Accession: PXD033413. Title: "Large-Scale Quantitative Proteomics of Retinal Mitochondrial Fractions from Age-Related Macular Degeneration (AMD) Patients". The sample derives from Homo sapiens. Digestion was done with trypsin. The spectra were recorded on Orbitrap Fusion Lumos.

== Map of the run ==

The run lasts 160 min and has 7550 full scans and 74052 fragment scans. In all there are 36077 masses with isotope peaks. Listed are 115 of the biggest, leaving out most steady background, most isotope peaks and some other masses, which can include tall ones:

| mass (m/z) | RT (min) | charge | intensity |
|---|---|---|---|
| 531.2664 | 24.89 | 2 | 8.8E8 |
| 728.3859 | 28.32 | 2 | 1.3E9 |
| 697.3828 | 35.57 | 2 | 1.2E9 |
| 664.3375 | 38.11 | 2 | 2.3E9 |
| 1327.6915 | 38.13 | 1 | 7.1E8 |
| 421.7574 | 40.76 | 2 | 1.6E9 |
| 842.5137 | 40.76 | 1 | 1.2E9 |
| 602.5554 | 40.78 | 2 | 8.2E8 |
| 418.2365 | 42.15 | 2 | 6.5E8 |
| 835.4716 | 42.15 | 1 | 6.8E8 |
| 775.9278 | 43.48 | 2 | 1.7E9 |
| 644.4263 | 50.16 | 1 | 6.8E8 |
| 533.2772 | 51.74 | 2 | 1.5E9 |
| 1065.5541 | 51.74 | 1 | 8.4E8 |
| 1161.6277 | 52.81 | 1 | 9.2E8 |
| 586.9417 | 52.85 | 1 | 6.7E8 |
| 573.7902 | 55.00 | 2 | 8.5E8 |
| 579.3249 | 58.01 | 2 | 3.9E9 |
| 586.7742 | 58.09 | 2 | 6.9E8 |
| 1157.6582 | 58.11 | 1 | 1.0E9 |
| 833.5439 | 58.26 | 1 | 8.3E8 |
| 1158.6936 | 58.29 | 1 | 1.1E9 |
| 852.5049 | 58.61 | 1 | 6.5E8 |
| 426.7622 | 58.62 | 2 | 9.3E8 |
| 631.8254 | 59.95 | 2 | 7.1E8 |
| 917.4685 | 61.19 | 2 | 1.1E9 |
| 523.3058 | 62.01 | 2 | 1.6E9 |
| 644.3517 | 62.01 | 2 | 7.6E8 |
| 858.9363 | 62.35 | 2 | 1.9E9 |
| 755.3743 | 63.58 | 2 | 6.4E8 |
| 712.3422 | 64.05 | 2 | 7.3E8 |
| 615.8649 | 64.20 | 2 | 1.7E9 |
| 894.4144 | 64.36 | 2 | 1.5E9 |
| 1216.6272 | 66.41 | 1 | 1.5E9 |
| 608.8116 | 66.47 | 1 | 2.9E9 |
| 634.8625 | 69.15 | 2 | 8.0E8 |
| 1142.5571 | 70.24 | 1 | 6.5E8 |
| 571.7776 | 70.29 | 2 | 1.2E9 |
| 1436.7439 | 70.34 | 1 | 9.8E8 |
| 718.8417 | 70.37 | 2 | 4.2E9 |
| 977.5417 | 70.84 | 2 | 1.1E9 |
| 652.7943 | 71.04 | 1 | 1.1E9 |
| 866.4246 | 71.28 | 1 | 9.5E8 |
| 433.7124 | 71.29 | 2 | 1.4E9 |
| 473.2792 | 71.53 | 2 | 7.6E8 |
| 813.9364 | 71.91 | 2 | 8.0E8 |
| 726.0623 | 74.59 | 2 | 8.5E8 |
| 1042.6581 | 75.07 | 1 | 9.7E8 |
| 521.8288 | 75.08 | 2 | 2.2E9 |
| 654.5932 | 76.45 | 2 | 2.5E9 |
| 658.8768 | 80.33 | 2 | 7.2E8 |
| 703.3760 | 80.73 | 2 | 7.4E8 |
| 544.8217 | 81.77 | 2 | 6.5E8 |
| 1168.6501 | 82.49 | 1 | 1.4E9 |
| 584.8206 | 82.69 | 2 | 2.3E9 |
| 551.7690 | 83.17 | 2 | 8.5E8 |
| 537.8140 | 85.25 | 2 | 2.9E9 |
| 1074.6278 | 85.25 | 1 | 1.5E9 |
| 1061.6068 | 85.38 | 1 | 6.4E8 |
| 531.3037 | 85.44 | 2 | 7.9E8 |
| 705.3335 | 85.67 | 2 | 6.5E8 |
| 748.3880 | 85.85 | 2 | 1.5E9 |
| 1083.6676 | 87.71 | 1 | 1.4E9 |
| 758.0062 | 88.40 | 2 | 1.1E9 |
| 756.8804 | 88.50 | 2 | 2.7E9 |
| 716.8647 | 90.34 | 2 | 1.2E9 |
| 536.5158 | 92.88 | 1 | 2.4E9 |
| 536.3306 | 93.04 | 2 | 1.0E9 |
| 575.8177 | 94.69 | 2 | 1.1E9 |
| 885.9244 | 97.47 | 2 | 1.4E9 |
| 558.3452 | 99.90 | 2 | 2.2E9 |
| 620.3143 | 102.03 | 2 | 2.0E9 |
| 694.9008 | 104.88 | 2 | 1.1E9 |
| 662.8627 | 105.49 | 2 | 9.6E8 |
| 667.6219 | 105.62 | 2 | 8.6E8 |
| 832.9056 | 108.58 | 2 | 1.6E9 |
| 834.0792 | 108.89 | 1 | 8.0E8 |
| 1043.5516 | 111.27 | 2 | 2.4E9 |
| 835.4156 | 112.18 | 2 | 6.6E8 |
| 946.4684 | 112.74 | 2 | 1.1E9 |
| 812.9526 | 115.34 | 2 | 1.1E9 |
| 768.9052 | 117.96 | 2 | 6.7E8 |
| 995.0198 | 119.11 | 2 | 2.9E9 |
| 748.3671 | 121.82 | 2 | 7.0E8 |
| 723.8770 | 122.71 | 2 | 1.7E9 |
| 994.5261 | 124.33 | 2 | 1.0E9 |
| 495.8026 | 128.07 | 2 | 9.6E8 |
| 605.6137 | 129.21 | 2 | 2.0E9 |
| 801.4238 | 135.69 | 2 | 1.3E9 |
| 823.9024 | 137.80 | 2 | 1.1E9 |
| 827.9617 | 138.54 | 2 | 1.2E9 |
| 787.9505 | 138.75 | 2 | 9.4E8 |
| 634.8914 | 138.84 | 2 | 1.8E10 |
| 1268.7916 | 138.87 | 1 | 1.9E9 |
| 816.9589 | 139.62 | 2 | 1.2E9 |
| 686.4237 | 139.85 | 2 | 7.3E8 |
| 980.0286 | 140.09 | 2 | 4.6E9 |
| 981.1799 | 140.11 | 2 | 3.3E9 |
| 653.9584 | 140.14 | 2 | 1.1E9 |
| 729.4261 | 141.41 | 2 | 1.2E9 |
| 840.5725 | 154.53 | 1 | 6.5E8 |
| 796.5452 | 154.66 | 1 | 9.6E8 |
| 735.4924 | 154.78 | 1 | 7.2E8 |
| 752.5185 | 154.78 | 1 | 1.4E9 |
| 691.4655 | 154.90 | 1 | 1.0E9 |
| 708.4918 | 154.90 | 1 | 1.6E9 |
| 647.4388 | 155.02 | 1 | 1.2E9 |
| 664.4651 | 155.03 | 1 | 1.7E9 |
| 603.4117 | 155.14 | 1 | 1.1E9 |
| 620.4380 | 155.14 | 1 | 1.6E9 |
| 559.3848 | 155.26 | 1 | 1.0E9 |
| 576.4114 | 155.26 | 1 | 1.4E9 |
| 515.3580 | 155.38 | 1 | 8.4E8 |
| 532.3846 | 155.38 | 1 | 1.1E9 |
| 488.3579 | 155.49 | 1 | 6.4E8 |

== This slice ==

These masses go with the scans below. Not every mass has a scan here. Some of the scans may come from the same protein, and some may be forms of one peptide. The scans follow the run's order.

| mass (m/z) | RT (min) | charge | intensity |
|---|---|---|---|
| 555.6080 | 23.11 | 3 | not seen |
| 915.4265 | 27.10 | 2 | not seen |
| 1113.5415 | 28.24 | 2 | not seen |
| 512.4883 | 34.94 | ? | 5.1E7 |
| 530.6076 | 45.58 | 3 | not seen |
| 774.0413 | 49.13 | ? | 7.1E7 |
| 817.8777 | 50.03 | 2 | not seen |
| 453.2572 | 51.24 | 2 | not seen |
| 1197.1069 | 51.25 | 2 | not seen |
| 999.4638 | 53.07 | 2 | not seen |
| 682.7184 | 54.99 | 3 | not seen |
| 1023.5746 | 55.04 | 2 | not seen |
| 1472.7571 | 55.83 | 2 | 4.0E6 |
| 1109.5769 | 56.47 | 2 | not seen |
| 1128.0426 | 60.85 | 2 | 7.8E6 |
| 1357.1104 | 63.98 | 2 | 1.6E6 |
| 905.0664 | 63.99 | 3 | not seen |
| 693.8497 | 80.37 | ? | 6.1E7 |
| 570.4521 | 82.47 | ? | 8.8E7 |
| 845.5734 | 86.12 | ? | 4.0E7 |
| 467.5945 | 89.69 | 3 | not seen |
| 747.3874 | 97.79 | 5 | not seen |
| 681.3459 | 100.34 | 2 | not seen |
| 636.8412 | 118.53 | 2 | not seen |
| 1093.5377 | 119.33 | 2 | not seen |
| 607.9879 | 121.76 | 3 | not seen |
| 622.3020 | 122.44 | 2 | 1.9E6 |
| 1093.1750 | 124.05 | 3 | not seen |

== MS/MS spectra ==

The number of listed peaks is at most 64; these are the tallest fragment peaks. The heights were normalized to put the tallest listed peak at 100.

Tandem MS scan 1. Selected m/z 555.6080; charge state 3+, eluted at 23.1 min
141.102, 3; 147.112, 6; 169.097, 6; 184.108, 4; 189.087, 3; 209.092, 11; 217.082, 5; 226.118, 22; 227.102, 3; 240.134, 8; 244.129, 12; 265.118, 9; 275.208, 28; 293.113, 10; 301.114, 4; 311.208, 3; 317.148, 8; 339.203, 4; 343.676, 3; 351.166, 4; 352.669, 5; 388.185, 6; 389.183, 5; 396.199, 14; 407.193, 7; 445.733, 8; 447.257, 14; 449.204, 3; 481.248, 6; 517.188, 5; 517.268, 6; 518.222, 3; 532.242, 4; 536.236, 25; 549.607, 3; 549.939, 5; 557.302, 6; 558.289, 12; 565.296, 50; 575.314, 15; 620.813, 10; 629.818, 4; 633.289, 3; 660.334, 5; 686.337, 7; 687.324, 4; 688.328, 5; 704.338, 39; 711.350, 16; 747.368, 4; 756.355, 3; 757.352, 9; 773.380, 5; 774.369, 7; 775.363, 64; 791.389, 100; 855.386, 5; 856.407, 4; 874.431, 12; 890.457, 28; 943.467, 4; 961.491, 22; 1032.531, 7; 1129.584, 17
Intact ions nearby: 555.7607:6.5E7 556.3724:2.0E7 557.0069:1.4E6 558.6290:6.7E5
Peak assignments:
141.102 internal PA-CO
147.112 y1
169.097 internal PA
189.087 internal SE-CO
217.082 internal SE
226.118 b2-H2O
227.102 b2-NH3
240.134 internal PAA
244.129 b2
265.118 internal YE-CO
275.208 y2
293.113 internal YE
301.114 internal QGD
317.148 b5++
339.203 internal PAAV
343.676 y6-H2O++
352.669 b6++
388.185 b7++
389.183 b3-H2O
396.199 y7++
407.193 b3
445.733 y8++
447.257 y4
481.248 y9++
517.268 y14+++
518.222 b4-H2O
536.236 b4
549.607 prec-H2O+++
549.939 prec-NH3+++
557.302 y5-H2O
558.289 y5-NH3
565.296 y11++
575.314 y5
620.813 y12-H2O++
629.818 y12++
633.289 b5
711.350 y13++
747.368 a7
757.352 b7-H2O
773.380 y7-H2O
774.369 y7-NH3
775.363 b7
791.389 y7
874.431 b8
890.457 y8
961.491 y9
1032.531 y10
1129.584 y11
Leading candidate: DKYEPAAVSEQGDKK
Match confidence: 0.99
Protein: Sodium/potassium-transporting ATPase subunit alpha-1 (ATP1A1, P05023)

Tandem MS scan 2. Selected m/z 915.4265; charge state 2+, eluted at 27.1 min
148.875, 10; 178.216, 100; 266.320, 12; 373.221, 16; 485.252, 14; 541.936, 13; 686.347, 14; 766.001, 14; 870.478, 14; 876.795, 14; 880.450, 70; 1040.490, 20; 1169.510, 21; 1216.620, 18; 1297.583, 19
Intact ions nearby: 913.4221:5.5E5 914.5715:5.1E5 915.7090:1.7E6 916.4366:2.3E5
Peak assignments:
373.221 y3
686.347 y6
880.450 y8
1040.490 y9
1169.510 y10
1297.583 y11
Leading candidate: KFQEQEC[+57.0215]PPSPEPTR
Match confidence: 0.90
Protein: Ras-related protein R-Ras2 (RRAS2, P62070)

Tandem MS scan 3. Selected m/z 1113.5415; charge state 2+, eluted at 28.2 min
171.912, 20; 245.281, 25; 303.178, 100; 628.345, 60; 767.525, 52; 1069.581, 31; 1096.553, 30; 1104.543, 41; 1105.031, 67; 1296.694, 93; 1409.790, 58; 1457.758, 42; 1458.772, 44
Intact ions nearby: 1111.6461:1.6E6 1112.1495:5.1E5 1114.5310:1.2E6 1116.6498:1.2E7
Peak assignments:
303.178 y2
628.345 y5
1104.543 prec-H2O++
1105.031 prec-NH3++
1296.694 y11
1409.790 y12
Leading candidate: QC[+57.0215]VENADLPEGEKKPIDQR
Match confidence: 0.60
Protein: 26S proteasome non-ATPase regulatory subunit 1 (PSMD1, Q99460), if the peptide is right

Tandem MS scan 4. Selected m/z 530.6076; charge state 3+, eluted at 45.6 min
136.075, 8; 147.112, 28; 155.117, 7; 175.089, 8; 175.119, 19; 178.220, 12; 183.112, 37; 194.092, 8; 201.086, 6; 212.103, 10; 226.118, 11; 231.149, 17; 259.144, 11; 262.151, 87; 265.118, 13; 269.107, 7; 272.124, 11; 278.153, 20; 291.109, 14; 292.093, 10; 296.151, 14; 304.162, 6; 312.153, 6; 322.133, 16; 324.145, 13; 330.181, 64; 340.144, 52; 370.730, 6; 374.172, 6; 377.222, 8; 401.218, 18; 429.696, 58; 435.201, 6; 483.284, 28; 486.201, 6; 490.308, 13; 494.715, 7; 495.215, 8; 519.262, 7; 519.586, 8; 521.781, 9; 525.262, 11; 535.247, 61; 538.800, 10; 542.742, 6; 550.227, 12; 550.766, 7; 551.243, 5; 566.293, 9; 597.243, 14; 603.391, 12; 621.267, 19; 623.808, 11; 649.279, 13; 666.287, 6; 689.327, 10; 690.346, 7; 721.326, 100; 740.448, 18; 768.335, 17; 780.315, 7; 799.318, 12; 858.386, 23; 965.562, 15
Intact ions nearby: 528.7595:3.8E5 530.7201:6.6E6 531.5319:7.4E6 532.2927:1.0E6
Peak assignments:
147.112 y1
194.092 b2-H2O
212.103 b2
278.153 y2
370.730 y6++
377.222 y3
483.284 y8++
490.308 y4
538.800 y9++
603.391 y5
740.448 y6
965.562 y8
Leading candidate: NPNTSE[-18.0106]PQHLLVMK
Match confidence: 0.60
Not ruled out: NPNT[-18.0106]SEPQHLLVMK (0.15); NPNTS[-18.0106]EPQHLLVMK (0.15)
Protein: Sodium/potassium-transporting ATPase subunit alpha-1 (ATP1A1, P05023)

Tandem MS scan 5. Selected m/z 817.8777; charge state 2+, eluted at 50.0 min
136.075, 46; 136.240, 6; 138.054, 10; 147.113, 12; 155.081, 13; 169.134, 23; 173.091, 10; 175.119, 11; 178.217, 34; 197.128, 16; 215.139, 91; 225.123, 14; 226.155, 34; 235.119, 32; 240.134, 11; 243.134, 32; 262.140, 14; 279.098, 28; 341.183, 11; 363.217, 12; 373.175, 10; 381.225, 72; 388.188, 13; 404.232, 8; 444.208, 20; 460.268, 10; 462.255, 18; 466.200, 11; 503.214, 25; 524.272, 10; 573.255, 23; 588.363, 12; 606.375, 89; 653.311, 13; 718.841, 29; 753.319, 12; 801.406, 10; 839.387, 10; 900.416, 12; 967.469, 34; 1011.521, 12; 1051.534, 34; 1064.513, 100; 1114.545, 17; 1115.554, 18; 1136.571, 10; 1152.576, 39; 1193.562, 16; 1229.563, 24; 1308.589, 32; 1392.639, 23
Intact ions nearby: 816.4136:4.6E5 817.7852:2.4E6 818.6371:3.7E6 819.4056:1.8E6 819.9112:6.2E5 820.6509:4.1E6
Peak assignments:
136.075 immonium Y
147.113 y1
215.139 a2
225.123 b2-H2O
226.155 internal PK
235.119 internal PH
243.134 b2
279.098 internal YD
341.183 internal DPK
363.217 y3-H2O
381.225 y3
388.188 b3-H2O
460.268 internal PKPH
503.214 b4-H2O
606.375 y5
967.469 y8
1114.545 y9
1115.554 y9 M+1
1229.563 y10
1392.639 y11
Leading candidate: EIYDFMDDPKPHK
Match confidence: 0.99
Protein: Phosphatidylserine synthase 2 (PTDSS2, Q9BVG9)

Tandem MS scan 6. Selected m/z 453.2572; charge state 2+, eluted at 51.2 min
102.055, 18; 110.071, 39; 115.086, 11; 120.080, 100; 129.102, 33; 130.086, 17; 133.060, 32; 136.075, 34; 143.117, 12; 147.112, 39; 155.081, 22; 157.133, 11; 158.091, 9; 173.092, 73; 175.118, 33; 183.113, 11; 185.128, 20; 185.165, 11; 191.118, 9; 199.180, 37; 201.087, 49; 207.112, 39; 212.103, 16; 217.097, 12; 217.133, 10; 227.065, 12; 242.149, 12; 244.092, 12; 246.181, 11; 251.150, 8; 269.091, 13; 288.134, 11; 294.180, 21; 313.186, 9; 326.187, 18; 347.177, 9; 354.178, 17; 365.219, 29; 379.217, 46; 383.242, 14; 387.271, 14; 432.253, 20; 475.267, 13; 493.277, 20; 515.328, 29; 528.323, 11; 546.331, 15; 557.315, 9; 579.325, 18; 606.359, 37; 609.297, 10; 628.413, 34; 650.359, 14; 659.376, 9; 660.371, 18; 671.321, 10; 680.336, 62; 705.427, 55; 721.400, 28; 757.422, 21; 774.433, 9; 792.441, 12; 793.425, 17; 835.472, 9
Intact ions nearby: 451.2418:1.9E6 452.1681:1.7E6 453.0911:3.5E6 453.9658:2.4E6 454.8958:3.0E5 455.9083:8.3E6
Peak assignments:
102.055 immonium E
120.080 immonium F
129.102 y1-H2O
130.086 y1-NH3
147.112 y1
173.092 a2
201.087 b2
294.180 y2
313.186 internal LQA
365.219 y3
475.267 y4-H2O
493.277 y4
606.359 y5
705.427 y6
Leading candidate: AEVLQAFK
Match confidence: 0.99
Protein: Inositol 1,4,5-trisphosphate-gated calcium channel ITPR2 (ITPR2, Q14571)

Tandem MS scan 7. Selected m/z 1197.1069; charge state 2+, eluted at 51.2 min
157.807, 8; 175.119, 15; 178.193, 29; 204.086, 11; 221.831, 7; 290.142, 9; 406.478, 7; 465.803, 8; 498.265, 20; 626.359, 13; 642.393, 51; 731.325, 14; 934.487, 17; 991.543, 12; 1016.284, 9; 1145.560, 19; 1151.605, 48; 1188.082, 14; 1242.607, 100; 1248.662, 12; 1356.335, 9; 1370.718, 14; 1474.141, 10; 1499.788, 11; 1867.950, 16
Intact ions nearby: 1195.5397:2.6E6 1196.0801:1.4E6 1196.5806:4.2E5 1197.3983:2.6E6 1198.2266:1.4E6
Peak assignments:
175.119 y1
290.142 y2
498.265 internal PTGNK
626.359 internal PTGNKK
731.325 y6
934.487 y17++
1145.560 y10
1151.605 b11
1188.082 prec-H2O++
1242.607 y11
1248.662 b12
1370.718 y12
1867.950 y17
Leading candidate: GPEELPTGNKKPPGFLPTNEDR
Match confidence: 0.90
Protein: Sodium/iodide cotransporter (SLC5A5, Q92911)

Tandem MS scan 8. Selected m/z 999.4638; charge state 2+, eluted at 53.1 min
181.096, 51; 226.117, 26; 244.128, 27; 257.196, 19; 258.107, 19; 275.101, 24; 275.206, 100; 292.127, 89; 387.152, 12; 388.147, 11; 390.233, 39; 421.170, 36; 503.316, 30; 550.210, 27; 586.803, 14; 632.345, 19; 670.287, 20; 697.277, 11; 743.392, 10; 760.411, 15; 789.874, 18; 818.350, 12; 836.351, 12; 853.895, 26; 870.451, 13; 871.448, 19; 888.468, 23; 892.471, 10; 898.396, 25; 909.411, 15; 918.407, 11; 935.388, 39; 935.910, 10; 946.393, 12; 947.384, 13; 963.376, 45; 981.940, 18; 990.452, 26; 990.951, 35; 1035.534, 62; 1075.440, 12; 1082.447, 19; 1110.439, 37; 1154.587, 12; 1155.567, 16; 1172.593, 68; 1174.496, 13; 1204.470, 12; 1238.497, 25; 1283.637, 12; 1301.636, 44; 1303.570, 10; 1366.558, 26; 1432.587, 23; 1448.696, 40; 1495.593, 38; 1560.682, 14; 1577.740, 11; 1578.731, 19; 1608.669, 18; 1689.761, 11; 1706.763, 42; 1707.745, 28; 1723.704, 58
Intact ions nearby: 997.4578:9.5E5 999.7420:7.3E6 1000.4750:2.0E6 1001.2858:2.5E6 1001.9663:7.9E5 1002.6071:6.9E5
Peak assignments:
244.128 internal DK
257.196 y2-H2O
258.107 internal QE
275.101 b2-NH3
275.206 y2
292.127 b2
390.233 y3
421.170 b3
503.316 y4
550.210 b4
586.803 y9++
632.345 y5
697.277 b5
743.392 y6-NH3
760.411 y6
853.895 y13++
870.451 y7-H2O
871.448 y7-NH3
888.468 y7
909.411 y14-NH3++
963.376 b7
990.452 prec-H2O++
990.951 prec-NH3++
1035.534 y8
1082.447 a8
1110.439 b8
1154.587 y9-H2O
1155.567 y9-NH3
1172.593 y9
1238.497 b9
1283.637 y10-H2O
1301.636 y10
1366.558 b10
1448.696 y11
1495.593 b11
1577.740 y12
1578.731 y12 M+1
1608.669 b12
1689.761 y13-NH3
1706.763 y13
1723.704 b13
Leading candidate: YQEEFEHFQQELDKK
Match confidence: 0.99
Protein: Protein ERGIC-53 (LMAN1, P49257)

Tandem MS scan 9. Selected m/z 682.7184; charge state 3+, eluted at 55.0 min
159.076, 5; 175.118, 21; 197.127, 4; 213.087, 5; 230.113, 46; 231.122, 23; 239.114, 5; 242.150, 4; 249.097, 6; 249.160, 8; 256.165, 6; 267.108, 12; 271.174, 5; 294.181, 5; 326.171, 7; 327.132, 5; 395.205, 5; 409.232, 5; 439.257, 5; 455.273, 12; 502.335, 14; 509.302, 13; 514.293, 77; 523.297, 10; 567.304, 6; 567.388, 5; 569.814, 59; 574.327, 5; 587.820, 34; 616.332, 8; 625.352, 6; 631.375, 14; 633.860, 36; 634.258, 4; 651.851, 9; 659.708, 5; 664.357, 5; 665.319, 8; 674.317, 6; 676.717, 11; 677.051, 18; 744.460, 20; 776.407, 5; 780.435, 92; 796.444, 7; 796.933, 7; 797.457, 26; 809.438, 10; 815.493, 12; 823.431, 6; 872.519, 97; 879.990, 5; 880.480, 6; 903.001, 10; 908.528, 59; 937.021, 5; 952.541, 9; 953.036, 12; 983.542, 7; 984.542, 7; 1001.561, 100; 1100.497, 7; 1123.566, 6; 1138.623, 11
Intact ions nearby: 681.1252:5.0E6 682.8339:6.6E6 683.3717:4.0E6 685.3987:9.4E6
Peak assignments:
175.118 y1
239.114 internal HE-CO
242.150 b3
249.097 internal HE-H2O
267.108 internal HE
271.174 y2-NH3
326.171 internal PLD
395.205 internal KHE
455.273 b5
502.335 y4
514.293 b10-H2O++
523.297 b10++
569.814 y10++
587.820 b11++
616.332 b12++
625.352 y11-NH3++
631.375 y5
633.860 y11++
651.851 b13++
676.717 prec-H2O+++
677.051 prec-NH3+++
744.460 y6
780.435 b8
796.444 y14++
815.493 y7
823.431 b16++
872.519 y8
879.990 b17++
903.001 y16++
908.528 b9
952.541 y17++
953.036 y17++ M+1
983.542 y9-H2O
984.542 y9-NH3
1001.561 y9
1138.623 y10
Leading candidate: AAVGRPLDKHEGALETLLR
Match confidence: 0.99
Protein: Programmed cell death 6-interacting protein (PDCD6IP, Q8WUM4)

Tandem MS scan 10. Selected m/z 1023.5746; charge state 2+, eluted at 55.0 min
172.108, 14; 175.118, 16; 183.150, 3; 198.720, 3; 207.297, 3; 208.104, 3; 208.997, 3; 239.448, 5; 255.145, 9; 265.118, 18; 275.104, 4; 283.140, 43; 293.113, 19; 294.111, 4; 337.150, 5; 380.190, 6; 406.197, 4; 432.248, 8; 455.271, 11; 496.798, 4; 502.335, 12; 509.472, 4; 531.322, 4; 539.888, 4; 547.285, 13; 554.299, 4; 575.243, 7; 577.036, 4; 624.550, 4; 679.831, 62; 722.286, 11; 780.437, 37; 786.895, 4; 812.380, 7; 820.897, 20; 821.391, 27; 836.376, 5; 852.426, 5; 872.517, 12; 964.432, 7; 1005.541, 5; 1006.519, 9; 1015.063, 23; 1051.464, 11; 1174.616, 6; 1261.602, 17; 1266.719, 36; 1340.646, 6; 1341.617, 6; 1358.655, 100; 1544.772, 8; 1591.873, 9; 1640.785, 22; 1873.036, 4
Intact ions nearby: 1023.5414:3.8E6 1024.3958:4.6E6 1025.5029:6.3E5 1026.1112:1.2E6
The same neutral mass as scan 9, at another charge and at about the same time. The peaks in common include scan 9's b5, b8, y1, y4 and y8.
Peak assignments:
175.118 y1
455.271 b5
502.335 y4
780.437 b8
872.517 y8
1015.063 prec-NH3++
1174.616 b11
1266.719 y11
1591.873 y14
Leading candidate: AAVGRPLDKHEGALETLLR
Match confidence: 0.90
Protein: Programmed cell death 6-interacting protein (PDCD6IP, Q8WUM4)
Likely interfering peptide: EYIPGQPPLSQSSDSSPTR, 2+, precursor 1023.49. Ions: b2 293.113, b3 406.197, y5 547.285, y8 836.376, y9 964.432, y10 1051.464, y12 1261.602, y13 1358.655, y16 1640.785

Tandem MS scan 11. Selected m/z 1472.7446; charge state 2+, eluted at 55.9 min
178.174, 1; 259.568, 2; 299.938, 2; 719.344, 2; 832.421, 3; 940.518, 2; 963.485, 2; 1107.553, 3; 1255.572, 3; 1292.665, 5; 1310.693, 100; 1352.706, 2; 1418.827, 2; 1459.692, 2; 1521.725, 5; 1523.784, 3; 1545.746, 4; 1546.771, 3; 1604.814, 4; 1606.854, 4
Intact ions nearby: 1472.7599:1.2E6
Peak assignments:
1292.665 b12-H2O
1310.693 b12
1521.725 y13
Leading candidate: VTVVGPPM[+15.9949]AKQWLLLMFHC[+57.0215]VGSQDSK
Match confidence: 0.55
Protein: KHDC1-like protein (KHDC1L, Q5JSQ8), if the peptide is right

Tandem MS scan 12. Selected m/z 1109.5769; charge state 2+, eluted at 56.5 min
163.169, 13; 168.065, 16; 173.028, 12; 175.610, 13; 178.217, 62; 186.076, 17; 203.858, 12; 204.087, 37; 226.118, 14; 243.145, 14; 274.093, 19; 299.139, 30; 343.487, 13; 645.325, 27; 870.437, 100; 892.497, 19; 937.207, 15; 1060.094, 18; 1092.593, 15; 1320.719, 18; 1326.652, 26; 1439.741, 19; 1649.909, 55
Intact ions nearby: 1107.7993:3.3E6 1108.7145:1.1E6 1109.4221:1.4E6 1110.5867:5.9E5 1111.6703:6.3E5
Peak assignments:
226.118 internal PQ
243.145 internal NK
299.139 a2
645.325 y6
870.437 y8
892.497 b7
1326.652 y13
1439.741 y14
1649.909 y16
Leading candidate: YYNKPLLGQTGLPQGPSEQK
Match confidence: 0.90
Protein: Cadherin EGF LAG seven-pass G-type receptor 2 (CELSR2, Q9HCU4)

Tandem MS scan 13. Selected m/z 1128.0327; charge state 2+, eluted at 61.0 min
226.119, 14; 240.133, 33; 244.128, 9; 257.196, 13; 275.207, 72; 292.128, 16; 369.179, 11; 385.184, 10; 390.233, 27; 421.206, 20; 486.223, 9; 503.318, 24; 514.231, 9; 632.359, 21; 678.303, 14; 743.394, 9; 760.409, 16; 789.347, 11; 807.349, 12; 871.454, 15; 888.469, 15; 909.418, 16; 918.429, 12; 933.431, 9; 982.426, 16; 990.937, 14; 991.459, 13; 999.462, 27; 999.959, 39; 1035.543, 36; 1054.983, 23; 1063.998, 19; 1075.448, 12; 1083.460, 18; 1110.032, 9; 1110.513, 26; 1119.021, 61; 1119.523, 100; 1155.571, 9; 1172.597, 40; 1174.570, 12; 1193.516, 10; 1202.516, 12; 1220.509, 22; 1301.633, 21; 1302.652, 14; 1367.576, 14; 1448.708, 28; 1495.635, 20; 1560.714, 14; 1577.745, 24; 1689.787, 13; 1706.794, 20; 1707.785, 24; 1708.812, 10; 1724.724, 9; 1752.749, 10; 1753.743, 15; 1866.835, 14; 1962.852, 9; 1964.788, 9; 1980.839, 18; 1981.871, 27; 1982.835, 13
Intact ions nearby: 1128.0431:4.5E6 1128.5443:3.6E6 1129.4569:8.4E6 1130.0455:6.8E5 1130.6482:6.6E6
Compared with scan 8, this peptide measures about 257.14 Da heavier. Shared peaks include that scan's y6, y7, y8, y9, y10, y11, y12 and y13. Shifted by that mass: scan 8's b3 to 678.303 (b5 here), b4 to 807.349 (b6 here), b7 to 1220.509 (b9 here), b8 to 1367.576 (b10 here), b9 to 1495.635 (b11 here).
Peak assignments:
240.133 b2-H2O
244.128 internal DK
257.196 y2-H2O
275.207 y2
292.128 internal YQ
390.233 y3
421.206 b3
503.318 y4
632.359 y5
678.303 b5
743.394 y6-NH3
760.409 y6
789.347 b6-H2O
807.349 b6
871.454 y7-NH3
888.469 y7
909.418 y14-NH3++
933.431 b14++
982.426 b15-NH3++
990.937 b15++
999.462 y15++
999.959 y15++ M+1
1035.543 y8
1054.983 b16++
1083.460 b8
1119.021 prec-H2O++
1119.523 prec-NH3++
1155.571 y9-NH3
1172.597 y9
1202.516 b9-H2O
1220.509 b9
1301.633 y10
1367.576 b10
1448.708 y11
1495.635 b11
1560.714 y12-NH3
1577.745 y12
1689.787 y13-NH3
1706.794 y13
1707.785 y13 M+1
1752.749 b13
1753.743 b13 M+1
1962.852 b15-H2O
1980.839 b15
Leading candidate: EKYQEEFEHFQQELDKK
Match confidence: 0.98
Protein: Protein ERGIC-53 (LMAN1, P49257)

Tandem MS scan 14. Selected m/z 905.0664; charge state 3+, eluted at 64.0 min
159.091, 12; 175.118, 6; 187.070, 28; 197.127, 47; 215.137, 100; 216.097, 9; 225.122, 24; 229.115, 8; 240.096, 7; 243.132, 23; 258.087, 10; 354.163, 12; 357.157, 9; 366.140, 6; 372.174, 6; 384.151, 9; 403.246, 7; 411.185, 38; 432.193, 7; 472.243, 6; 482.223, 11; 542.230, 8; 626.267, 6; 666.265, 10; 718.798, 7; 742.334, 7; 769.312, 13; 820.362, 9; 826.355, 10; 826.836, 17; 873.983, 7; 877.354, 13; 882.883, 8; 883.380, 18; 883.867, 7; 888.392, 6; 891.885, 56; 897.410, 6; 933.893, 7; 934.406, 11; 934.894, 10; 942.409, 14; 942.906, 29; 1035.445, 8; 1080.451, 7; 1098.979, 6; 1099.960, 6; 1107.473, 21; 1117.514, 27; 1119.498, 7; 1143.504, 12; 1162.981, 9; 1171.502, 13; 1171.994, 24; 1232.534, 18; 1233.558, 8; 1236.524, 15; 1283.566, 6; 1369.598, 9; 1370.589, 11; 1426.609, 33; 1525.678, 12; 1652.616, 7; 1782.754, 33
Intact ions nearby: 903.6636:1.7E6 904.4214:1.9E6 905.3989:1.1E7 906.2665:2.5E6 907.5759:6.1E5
Peak assignments:
159.091 immonium W
187.070 internal EG
215.137 a2
216.097 internal TN
225.122 b2-H2O
229.115 y2-NH3
243.132 b2
258.087 internal PC[+57.0215]
354.163 b3-H2O
357.157 internal PC[+57.0215]V
372.174 b3
411.185 b4-H2O
482.223 b5-H2O
626.267 b7-H2O
882.883 y16-H2O++
883.380 y16-NH3++
891.885 y16++
933.893 y17-NH3++
942.409 y17++
942.906 y17++ M+1
1035.445 y18++
1107.473 y20++
1117.514 y10
1162.981 y22-NH3++
1171.502 y22++
1171.994 y22++ M+1
1232.534 y11
1283.566 y24-H2O++
1369.598 y12
1426.609 y13
1525.678 y14
1782.754 y16
Leading candidate: ELEGAGSWTPC[+57.0215]VGHDGGRDQQETNL
Match confidence: 0.99
Protein: Sodium/iodide cotransporter (SLC5A5, Q92911)

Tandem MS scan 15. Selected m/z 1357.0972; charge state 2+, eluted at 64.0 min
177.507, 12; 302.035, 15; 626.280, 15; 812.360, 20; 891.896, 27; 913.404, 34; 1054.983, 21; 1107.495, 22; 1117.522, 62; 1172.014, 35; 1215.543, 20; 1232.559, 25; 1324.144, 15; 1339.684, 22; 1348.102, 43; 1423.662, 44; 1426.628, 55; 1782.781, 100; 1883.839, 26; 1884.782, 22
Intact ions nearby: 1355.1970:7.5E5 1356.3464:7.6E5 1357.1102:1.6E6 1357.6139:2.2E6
The same neutral mass as scan 14, in a different charge state and at about the same time. Recurring here: scan 14's y10, y11, y13, y16, y16++ and y20++.
Peak assignments:
626.280 b7-H2O
812.360 b8-H2O
891.896 y16++
913.404 b9-H2O
1107.495 y20++
1117.522 y10
1232.559 y11
1348.102 prec-H2O++
1426.628 y13
1782.781 y16
1883.839 y17
Leading candidate: ELEGAGSWTPC[+57.0215]VGHDGGRDQQETNL
Match confidence: 0.90
Protein: Sodium/iodide cotransporter (SLC5A5, Q92911)

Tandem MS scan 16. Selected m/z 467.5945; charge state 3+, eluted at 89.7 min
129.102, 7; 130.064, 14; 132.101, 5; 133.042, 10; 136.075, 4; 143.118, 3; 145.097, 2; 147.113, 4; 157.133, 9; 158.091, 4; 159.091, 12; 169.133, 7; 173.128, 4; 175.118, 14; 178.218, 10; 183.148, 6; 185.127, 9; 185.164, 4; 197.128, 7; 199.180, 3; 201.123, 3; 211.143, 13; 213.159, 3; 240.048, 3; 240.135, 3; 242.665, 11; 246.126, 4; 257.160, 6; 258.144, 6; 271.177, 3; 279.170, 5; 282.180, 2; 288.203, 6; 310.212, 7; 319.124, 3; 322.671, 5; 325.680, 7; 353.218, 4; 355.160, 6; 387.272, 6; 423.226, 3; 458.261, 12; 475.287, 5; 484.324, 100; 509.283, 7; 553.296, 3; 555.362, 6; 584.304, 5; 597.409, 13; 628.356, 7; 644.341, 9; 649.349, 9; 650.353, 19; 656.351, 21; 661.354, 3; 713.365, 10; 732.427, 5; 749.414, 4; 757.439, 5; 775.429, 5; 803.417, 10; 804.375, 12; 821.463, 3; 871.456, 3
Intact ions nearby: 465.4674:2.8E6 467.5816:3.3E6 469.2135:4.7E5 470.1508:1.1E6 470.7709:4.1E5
Peak assignments:
133.042 immonium C(cam)
158.091 y1-NH3
159.091 immonium W
169.133 internal PV-CO
173.128 internal TV-CO
175.118 y1
183.148 internal LP-CO
185.164 internal VL-CO
197.128 internal PV
201.123 internal TV
211.143 internal LP
213.159 internal VL
240.135 b2-H2O
242.665 y4++
258.144 b2
271.177 y2-NH3
288.203 y2
310.212 internal LPV
322.671 b5++
387.272 y3
458.261 b4
484.324 y4
597.409 y5
644.341 b5
757.439 y6
804.375 b6
Leading candidate: KETVWC[+57.0215]LPVLR
Match confidence: 0.99
Protein: HLA class II histocompatibility antigen, DQ alpha 1 chain (HLA-DQA1, P01909)

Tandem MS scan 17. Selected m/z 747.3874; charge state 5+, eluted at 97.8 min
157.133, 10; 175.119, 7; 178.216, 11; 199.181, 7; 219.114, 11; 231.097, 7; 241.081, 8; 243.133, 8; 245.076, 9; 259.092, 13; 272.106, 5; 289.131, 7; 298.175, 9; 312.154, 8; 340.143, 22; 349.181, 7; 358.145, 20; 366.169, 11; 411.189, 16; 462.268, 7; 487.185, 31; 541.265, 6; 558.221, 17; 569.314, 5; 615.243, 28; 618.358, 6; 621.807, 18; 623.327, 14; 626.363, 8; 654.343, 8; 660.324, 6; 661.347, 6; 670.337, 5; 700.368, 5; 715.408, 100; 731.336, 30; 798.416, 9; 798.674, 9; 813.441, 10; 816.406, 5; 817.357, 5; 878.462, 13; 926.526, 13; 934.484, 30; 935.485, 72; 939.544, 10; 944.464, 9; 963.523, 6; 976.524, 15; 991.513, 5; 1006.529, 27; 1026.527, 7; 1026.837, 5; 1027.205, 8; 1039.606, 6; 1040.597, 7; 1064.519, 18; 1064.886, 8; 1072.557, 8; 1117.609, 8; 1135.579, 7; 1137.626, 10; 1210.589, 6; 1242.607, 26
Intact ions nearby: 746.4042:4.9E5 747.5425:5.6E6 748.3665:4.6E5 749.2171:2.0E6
Peak assignments:
175.119 y1
231.097 a2
241.081 b2-H2O
259.092 b2
366.169 y6++
411.189 b4-H2O
621.807 y11++
623.327 y17+++
626.363 internal PTGNKK
661.347 b12-H2O++
731.336 y6
798.416 y22+++
934.484 y17++
1026.527 y28+++
1242.607 y11
Leading candidate: EEVAILDDNLVKGPEELPTGNKKPPGFLPTNEDR picked at isotope +1
Match confidence: 0.60
Protein: Sodium/iodide cotransporter (SLC5A5, Q92911), if the peptide is right

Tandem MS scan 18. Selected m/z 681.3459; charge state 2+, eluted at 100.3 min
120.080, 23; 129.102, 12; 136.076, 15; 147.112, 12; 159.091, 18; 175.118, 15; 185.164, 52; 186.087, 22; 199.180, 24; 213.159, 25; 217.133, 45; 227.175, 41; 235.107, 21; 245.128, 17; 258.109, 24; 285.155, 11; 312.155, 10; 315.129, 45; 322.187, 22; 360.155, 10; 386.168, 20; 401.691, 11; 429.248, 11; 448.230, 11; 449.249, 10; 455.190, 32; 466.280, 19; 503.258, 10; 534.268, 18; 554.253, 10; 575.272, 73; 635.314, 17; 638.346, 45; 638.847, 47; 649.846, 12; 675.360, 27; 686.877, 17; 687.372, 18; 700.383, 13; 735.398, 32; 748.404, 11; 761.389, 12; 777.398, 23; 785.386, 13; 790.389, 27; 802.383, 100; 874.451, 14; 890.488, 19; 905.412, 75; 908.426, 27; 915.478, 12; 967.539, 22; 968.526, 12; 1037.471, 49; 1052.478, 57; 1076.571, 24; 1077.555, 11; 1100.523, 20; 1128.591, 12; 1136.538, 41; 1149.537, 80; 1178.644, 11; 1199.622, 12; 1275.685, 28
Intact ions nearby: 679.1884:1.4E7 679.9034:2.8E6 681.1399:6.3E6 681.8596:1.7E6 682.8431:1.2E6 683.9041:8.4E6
Peak assignments:
120.080 immonium F
175.118 y1
185.164 a2
213.159 b2
360.155 internal PFD
448.230 y3
575.272 y9++
675.360 y5
790.389 y6
905.412 y7
1052.478 y8
1149.537 y9
Leading candidate: VLPFDDNIC[+57.0215]LR
Match confidence: 0.99
Protein: Cadherin EGF LAG seven-pass G-type receptor 2 (CELSR2, Q9HCU4) (or a close relative)

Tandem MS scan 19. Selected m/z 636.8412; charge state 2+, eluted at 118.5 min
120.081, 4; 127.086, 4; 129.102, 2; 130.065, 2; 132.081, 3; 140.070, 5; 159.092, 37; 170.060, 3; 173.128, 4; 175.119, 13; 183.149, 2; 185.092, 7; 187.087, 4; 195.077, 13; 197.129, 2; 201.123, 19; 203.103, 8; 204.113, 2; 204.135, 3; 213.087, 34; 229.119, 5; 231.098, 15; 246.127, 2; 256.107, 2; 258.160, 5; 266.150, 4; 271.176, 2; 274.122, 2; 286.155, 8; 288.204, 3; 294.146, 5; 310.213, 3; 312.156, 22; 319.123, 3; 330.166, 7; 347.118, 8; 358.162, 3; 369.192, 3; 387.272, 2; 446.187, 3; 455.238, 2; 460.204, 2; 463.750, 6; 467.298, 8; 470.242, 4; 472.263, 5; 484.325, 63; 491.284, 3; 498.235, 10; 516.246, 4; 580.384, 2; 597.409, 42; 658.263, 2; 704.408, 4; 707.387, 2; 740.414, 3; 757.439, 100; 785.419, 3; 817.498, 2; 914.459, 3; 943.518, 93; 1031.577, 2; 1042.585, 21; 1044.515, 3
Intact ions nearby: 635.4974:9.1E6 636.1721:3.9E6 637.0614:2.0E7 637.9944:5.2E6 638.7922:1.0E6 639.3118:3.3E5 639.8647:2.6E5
Compared with scan 16, this peptide measures about 128.09 Da lighter. Shared peaks include that scan's y1, y2, y3, y4, y5 and y6. Shifted by that mass: scan 16's b4 to 330.166 (b3 here), b5 to 516.246 (b4 here).
Peak assignments:
159.092 immonium W
173.128 internal TV-CO
175.119 y1
197.129 internal PV
201.123 internal TV
203.103 a2
213.087 b2-H2O
231.098 b2
246.127 internal C[+57.0215]L-CO
258.160 internal VW-CO
271.176 y2-NH3
274.122 internal C[+57.0215]L
286.155 internal VW
288.204 y2
310.213 internal LPV
312.156 b3-H2O
319.123 internal WC[+57.0215]-CO
330.166 b3
347.118 internal WC[+57.0215]
387.272 y3
446.187 internal VWC[+57.0215]
460.204 internal WC[+57.0215]L
463.750 y7-NH3++
467.298 y4-NH3
470.242 internal C[+57.0215]LPV
472.263 y7++
484.325 y4
498.235 b4-H2O
516.246 b4
580.384 y5-NH3
597.409 y5
658.263 b5-H2O
740.414 y6-NH3
757.439 y6
943.518 y7
1042.585 y8
Leading candidate: ETVWC[+57.0215]LPVLR
Match confidence: 0.99
Protein: HLA class II histocompatibility antigen, DQ alpha 1 chain (HLA-DQA1, P01909)

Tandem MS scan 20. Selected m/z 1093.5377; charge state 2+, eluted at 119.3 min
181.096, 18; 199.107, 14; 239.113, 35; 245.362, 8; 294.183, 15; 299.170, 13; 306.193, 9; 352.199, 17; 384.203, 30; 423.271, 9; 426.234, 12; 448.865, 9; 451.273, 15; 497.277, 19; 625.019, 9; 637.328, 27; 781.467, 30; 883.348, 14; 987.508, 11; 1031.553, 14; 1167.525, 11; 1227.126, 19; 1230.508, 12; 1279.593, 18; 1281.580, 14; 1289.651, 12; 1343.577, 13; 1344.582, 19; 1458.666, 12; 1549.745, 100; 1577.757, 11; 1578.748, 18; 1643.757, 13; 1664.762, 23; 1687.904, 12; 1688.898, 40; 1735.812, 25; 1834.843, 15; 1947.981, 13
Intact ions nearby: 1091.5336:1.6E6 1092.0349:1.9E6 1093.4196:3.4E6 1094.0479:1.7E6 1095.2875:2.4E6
Peak assignments:
239.113 b2
352.199 b3
423.271 a4
451.273 b4
637.328 b6
1031.553 y8
1289.651 y10
1549.745 y12
1664.762 y13
1735.812 y14
1834.843 y15
1947.981 y16
Leading candidate: HTLVADPYEEAWNQMLLR
Match confidence: 0.90
Protein: Sodium/hydrogen exchanger 1 (SLC9A1, P19634)

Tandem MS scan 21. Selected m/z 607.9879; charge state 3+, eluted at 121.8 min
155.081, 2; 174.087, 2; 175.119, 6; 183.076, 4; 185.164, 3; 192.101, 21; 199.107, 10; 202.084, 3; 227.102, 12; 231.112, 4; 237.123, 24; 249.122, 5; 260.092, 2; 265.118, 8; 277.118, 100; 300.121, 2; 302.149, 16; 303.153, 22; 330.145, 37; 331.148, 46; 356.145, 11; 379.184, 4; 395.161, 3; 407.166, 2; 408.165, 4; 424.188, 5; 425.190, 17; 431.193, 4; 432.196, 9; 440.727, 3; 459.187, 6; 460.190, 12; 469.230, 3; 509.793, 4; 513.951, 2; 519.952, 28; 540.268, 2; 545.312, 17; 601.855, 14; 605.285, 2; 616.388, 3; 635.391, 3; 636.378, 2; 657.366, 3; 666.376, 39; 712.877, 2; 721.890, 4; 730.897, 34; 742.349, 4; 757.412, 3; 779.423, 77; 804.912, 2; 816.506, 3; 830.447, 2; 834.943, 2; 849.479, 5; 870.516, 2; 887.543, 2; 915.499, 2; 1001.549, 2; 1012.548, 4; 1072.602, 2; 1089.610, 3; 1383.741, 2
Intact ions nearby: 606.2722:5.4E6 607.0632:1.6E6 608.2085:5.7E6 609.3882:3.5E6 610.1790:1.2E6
Peak assignments:
175.119 y1
237.123 a2
265.118 b2
356.145 internal PEE
469.230 internal PEEI
509.793 y9++
519.952 y14+++
540.268 internal PEEIA
545.312 y10++
601.855 y11++
616.388 y5
657.366 y12-H2O++
666.376 y12++
721.890 y13-H2O++
730.897 y13++
779.423 y14++
816.506 y7
870.516 y8-NH3
887.543 y8
1001.549 y9-NH3
1089.610 y10
Leading candidate: YTPEEIAMATVTALRR
Match confidence: 0.99
Protein: Fructose-bisphosphate aldolase C (ALDOC, P09972)

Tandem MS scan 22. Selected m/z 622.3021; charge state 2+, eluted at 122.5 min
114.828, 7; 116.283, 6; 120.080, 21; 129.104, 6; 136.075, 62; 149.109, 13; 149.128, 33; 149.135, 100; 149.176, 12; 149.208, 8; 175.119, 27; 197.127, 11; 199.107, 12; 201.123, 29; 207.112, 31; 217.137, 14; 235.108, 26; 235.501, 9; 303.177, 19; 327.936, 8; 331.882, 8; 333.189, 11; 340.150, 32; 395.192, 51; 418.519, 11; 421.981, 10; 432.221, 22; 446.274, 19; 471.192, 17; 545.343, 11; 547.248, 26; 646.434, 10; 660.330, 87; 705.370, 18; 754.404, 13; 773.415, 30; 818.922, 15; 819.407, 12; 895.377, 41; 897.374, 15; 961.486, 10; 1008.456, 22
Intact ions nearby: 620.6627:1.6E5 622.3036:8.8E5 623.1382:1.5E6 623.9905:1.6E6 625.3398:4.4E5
Peak assignments:
175.119 y1
197.127 a2
207.112 b2-H2O
303.177 y2
340.150 b3
432.221 y3
471.192 b4
547.248 y4
660.330 y5
773.415 y6
Leading candidate: [-17.0265]-QLDMILDEQR
Match confidence: 0.99
Protein: Protein ERGIC-53 (LMAN1, P49257)

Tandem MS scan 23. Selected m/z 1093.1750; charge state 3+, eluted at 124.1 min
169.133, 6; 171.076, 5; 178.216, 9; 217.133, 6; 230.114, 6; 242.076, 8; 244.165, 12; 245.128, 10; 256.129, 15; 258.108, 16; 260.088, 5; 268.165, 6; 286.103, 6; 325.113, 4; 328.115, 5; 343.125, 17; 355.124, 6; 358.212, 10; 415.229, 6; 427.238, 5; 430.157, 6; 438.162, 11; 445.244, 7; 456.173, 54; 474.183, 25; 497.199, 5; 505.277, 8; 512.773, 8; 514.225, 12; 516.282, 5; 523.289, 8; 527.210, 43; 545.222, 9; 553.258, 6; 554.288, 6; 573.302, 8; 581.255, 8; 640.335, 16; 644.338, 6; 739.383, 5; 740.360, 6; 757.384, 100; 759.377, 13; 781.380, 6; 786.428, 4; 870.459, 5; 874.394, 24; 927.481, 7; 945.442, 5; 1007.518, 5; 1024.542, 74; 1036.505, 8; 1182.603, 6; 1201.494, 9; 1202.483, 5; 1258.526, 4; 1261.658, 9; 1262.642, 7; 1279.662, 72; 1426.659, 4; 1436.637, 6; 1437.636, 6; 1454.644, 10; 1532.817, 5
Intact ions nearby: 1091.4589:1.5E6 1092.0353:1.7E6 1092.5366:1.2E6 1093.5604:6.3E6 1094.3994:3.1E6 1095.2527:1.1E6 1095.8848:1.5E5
Peak assignments:
171.076 b2
217.133 internal PF-CO
230.114 a3
242.076 internal GSD-H2O
244.165 y2
245.128 internal PF
256.129 internal PGT
258.108 b3
260.088 internal GSD
268.165 internal PGL
328.115 internal DDP
355.124 b4-H2O
358.212 y3
415.229 y4
430.157 internal QADD
445.244 internal PFLS
456.173 b5-H2O
474.183 b5
512.773 y11++
514.225 internal PGSTGN
516.282 y5
523.289 internal PGTPGL
527.210 b6-H2O
545.222 b6
554.288 y12-H2O++
573.302 internal PFLSQ
581.255 internal PDDGPV
640.335 y14++
644.338 internal PFLSQA
740.360 y8-NH3
757.384 y8
870.459 y9
927.481 y10
1007.518 y11-NH3
1024.542 y11
1182.603 y13
1261.658 y14-H2O
1262.642 y14-NH3
1279.662 y14
1532.817 y17
Leading candidate: [+42.0106]-AGSDTAPFLSQADDPDDGPVPGTPGLPGSTGNPK
Match confidence: 0.90
Protein: Protein spinster homolog 1 (SPNS1, Q9H2V7)

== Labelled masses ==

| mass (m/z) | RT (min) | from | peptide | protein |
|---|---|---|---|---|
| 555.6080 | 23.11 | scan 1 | DKYEPAAVSEQGDKK | ATP1A1 |
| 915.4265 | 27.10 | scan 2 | KFQEQEC[+57.0215]PPSPEPTR | RRAS2 |
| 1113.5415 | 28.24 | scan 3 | QC[+57.0215]VENADLPEGEKKPIDQR (uncertain) | PSMD1, if the peptide is right |
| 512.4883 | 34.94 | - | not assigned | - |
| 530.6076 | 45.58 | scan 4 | NPNTSE[-18.0106]PQHLLVMK (site uncertain) | ATP1A1 |
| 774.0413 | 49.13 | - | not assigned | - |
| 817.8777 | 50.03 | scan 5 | EIYDFMDDPKPHK | PTDSS2 |
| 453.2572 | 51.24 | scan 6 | AEVLQAFK | ITPR2 |
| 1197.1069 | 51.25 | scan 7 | GPEELPTGNKKPPGFLPTNEDR | SLC5A5 |
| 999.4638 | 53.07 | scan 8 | YQEEFEHFQQELDKK | LMAN1 |
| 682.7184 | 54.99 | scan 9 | AAVGRPLDKHEGALETLLR | PDCD6IP |
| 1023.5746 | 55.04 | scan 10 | AAVGRPLDKHEGALETLLR | PDCD6IP |
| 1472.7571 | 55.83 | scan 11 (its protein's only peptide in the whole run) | VTVVGPPM[+15.9949]AKQWLLLMFHC[+57.0215]VGSQDSK (uncertain) | KHDC1L, if the peptide is right (rests on one peptide) |
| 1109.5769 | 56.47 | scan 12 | YYNKPLLGQTGLPQGPSEQK | CELSR2 |
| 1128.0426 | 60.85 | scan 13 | EKYQEEFEHFQQELDKK | LMAN1 |
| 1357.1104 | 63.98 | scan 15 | ELEGAGSWTPC[+57.0215]VGHDGGRDQQETNL | SLC5A5 |
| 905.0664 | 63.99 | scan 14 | ELEGAGSWTPC[+57.0215]VGHDGGRDQQETNL | SLC5A5 |
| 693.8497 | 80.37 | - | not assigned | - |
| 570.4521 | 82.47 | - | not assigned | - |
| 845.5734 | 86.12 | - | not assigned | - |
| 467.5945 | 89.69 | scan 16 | KETVWC[+57.0215]LPVLR | HLA-DQA1 |
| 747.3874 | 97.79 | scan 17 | EEVAILDDNLVKGPEELPTGNKKPPGFLPTNEDR picked at isotope +1 (uncertain) | SLC5A5, if the peptide is right |
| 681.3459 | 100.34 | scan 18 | VLPFDDNIC[+57.0215]LR | CELSR2 (or a close relative) |
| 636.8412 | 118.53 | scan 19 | ETVWC[+57.0215]LPVLR | HLA-DQA1 |
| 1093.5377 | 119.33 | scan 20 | HTLVADPYEEAWNQMLLR | SLC9A1 |
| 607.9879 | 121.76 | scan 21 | YTPEEIAMATVTALRR | ALDOC |
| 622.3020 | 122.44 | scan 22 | [-17.0265]-QLDMILDEQR | LMAN1 |
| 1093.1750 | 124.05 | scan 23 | [+42.0106]-AGSDTAPFLSQADDPDDGPVPGTPGLPGSTGNPK | SPNS1 |

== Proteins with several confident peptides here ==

- Scans 1 and 4: 2 peptides of Sodium/potassium-transporting ATPase subunit alpha-1 (ATP1A1, P05023). These scans cover residues 8-22 and 495-508 of its 1023 residues.
- Scans 7, 14 and 15: 2 peptides of Sodium/iodide cotransporter (SLC5A5, Q92911). These scans cover residues 590-611 and 619-643 of its 643 residues. Scan 17 may belong here too.
- Scans 8, 13 and 22: 3 peptides of Protein ERGIC-53 (LMAN1, P49257). These scans cover residues 287-303 and 351-360 of its 510 residues.
- Scans 12 and 18: 2 peptides of Cadherin EGF LAG seven-pass G-type receptor 2 (CELSR2, Q9HCU4). These scans cover residues 1224-1234 and 1459-1478 of its 2923 residues. 1 of the peptides could also come from a close relative.
- Scans 16 and 19: 2 peptides of HLA class II histocompatibility antigen, DQ alpha 1 chain (HLA-DQA1, P01909). These scans cover residues 65-75 of its 254 residues.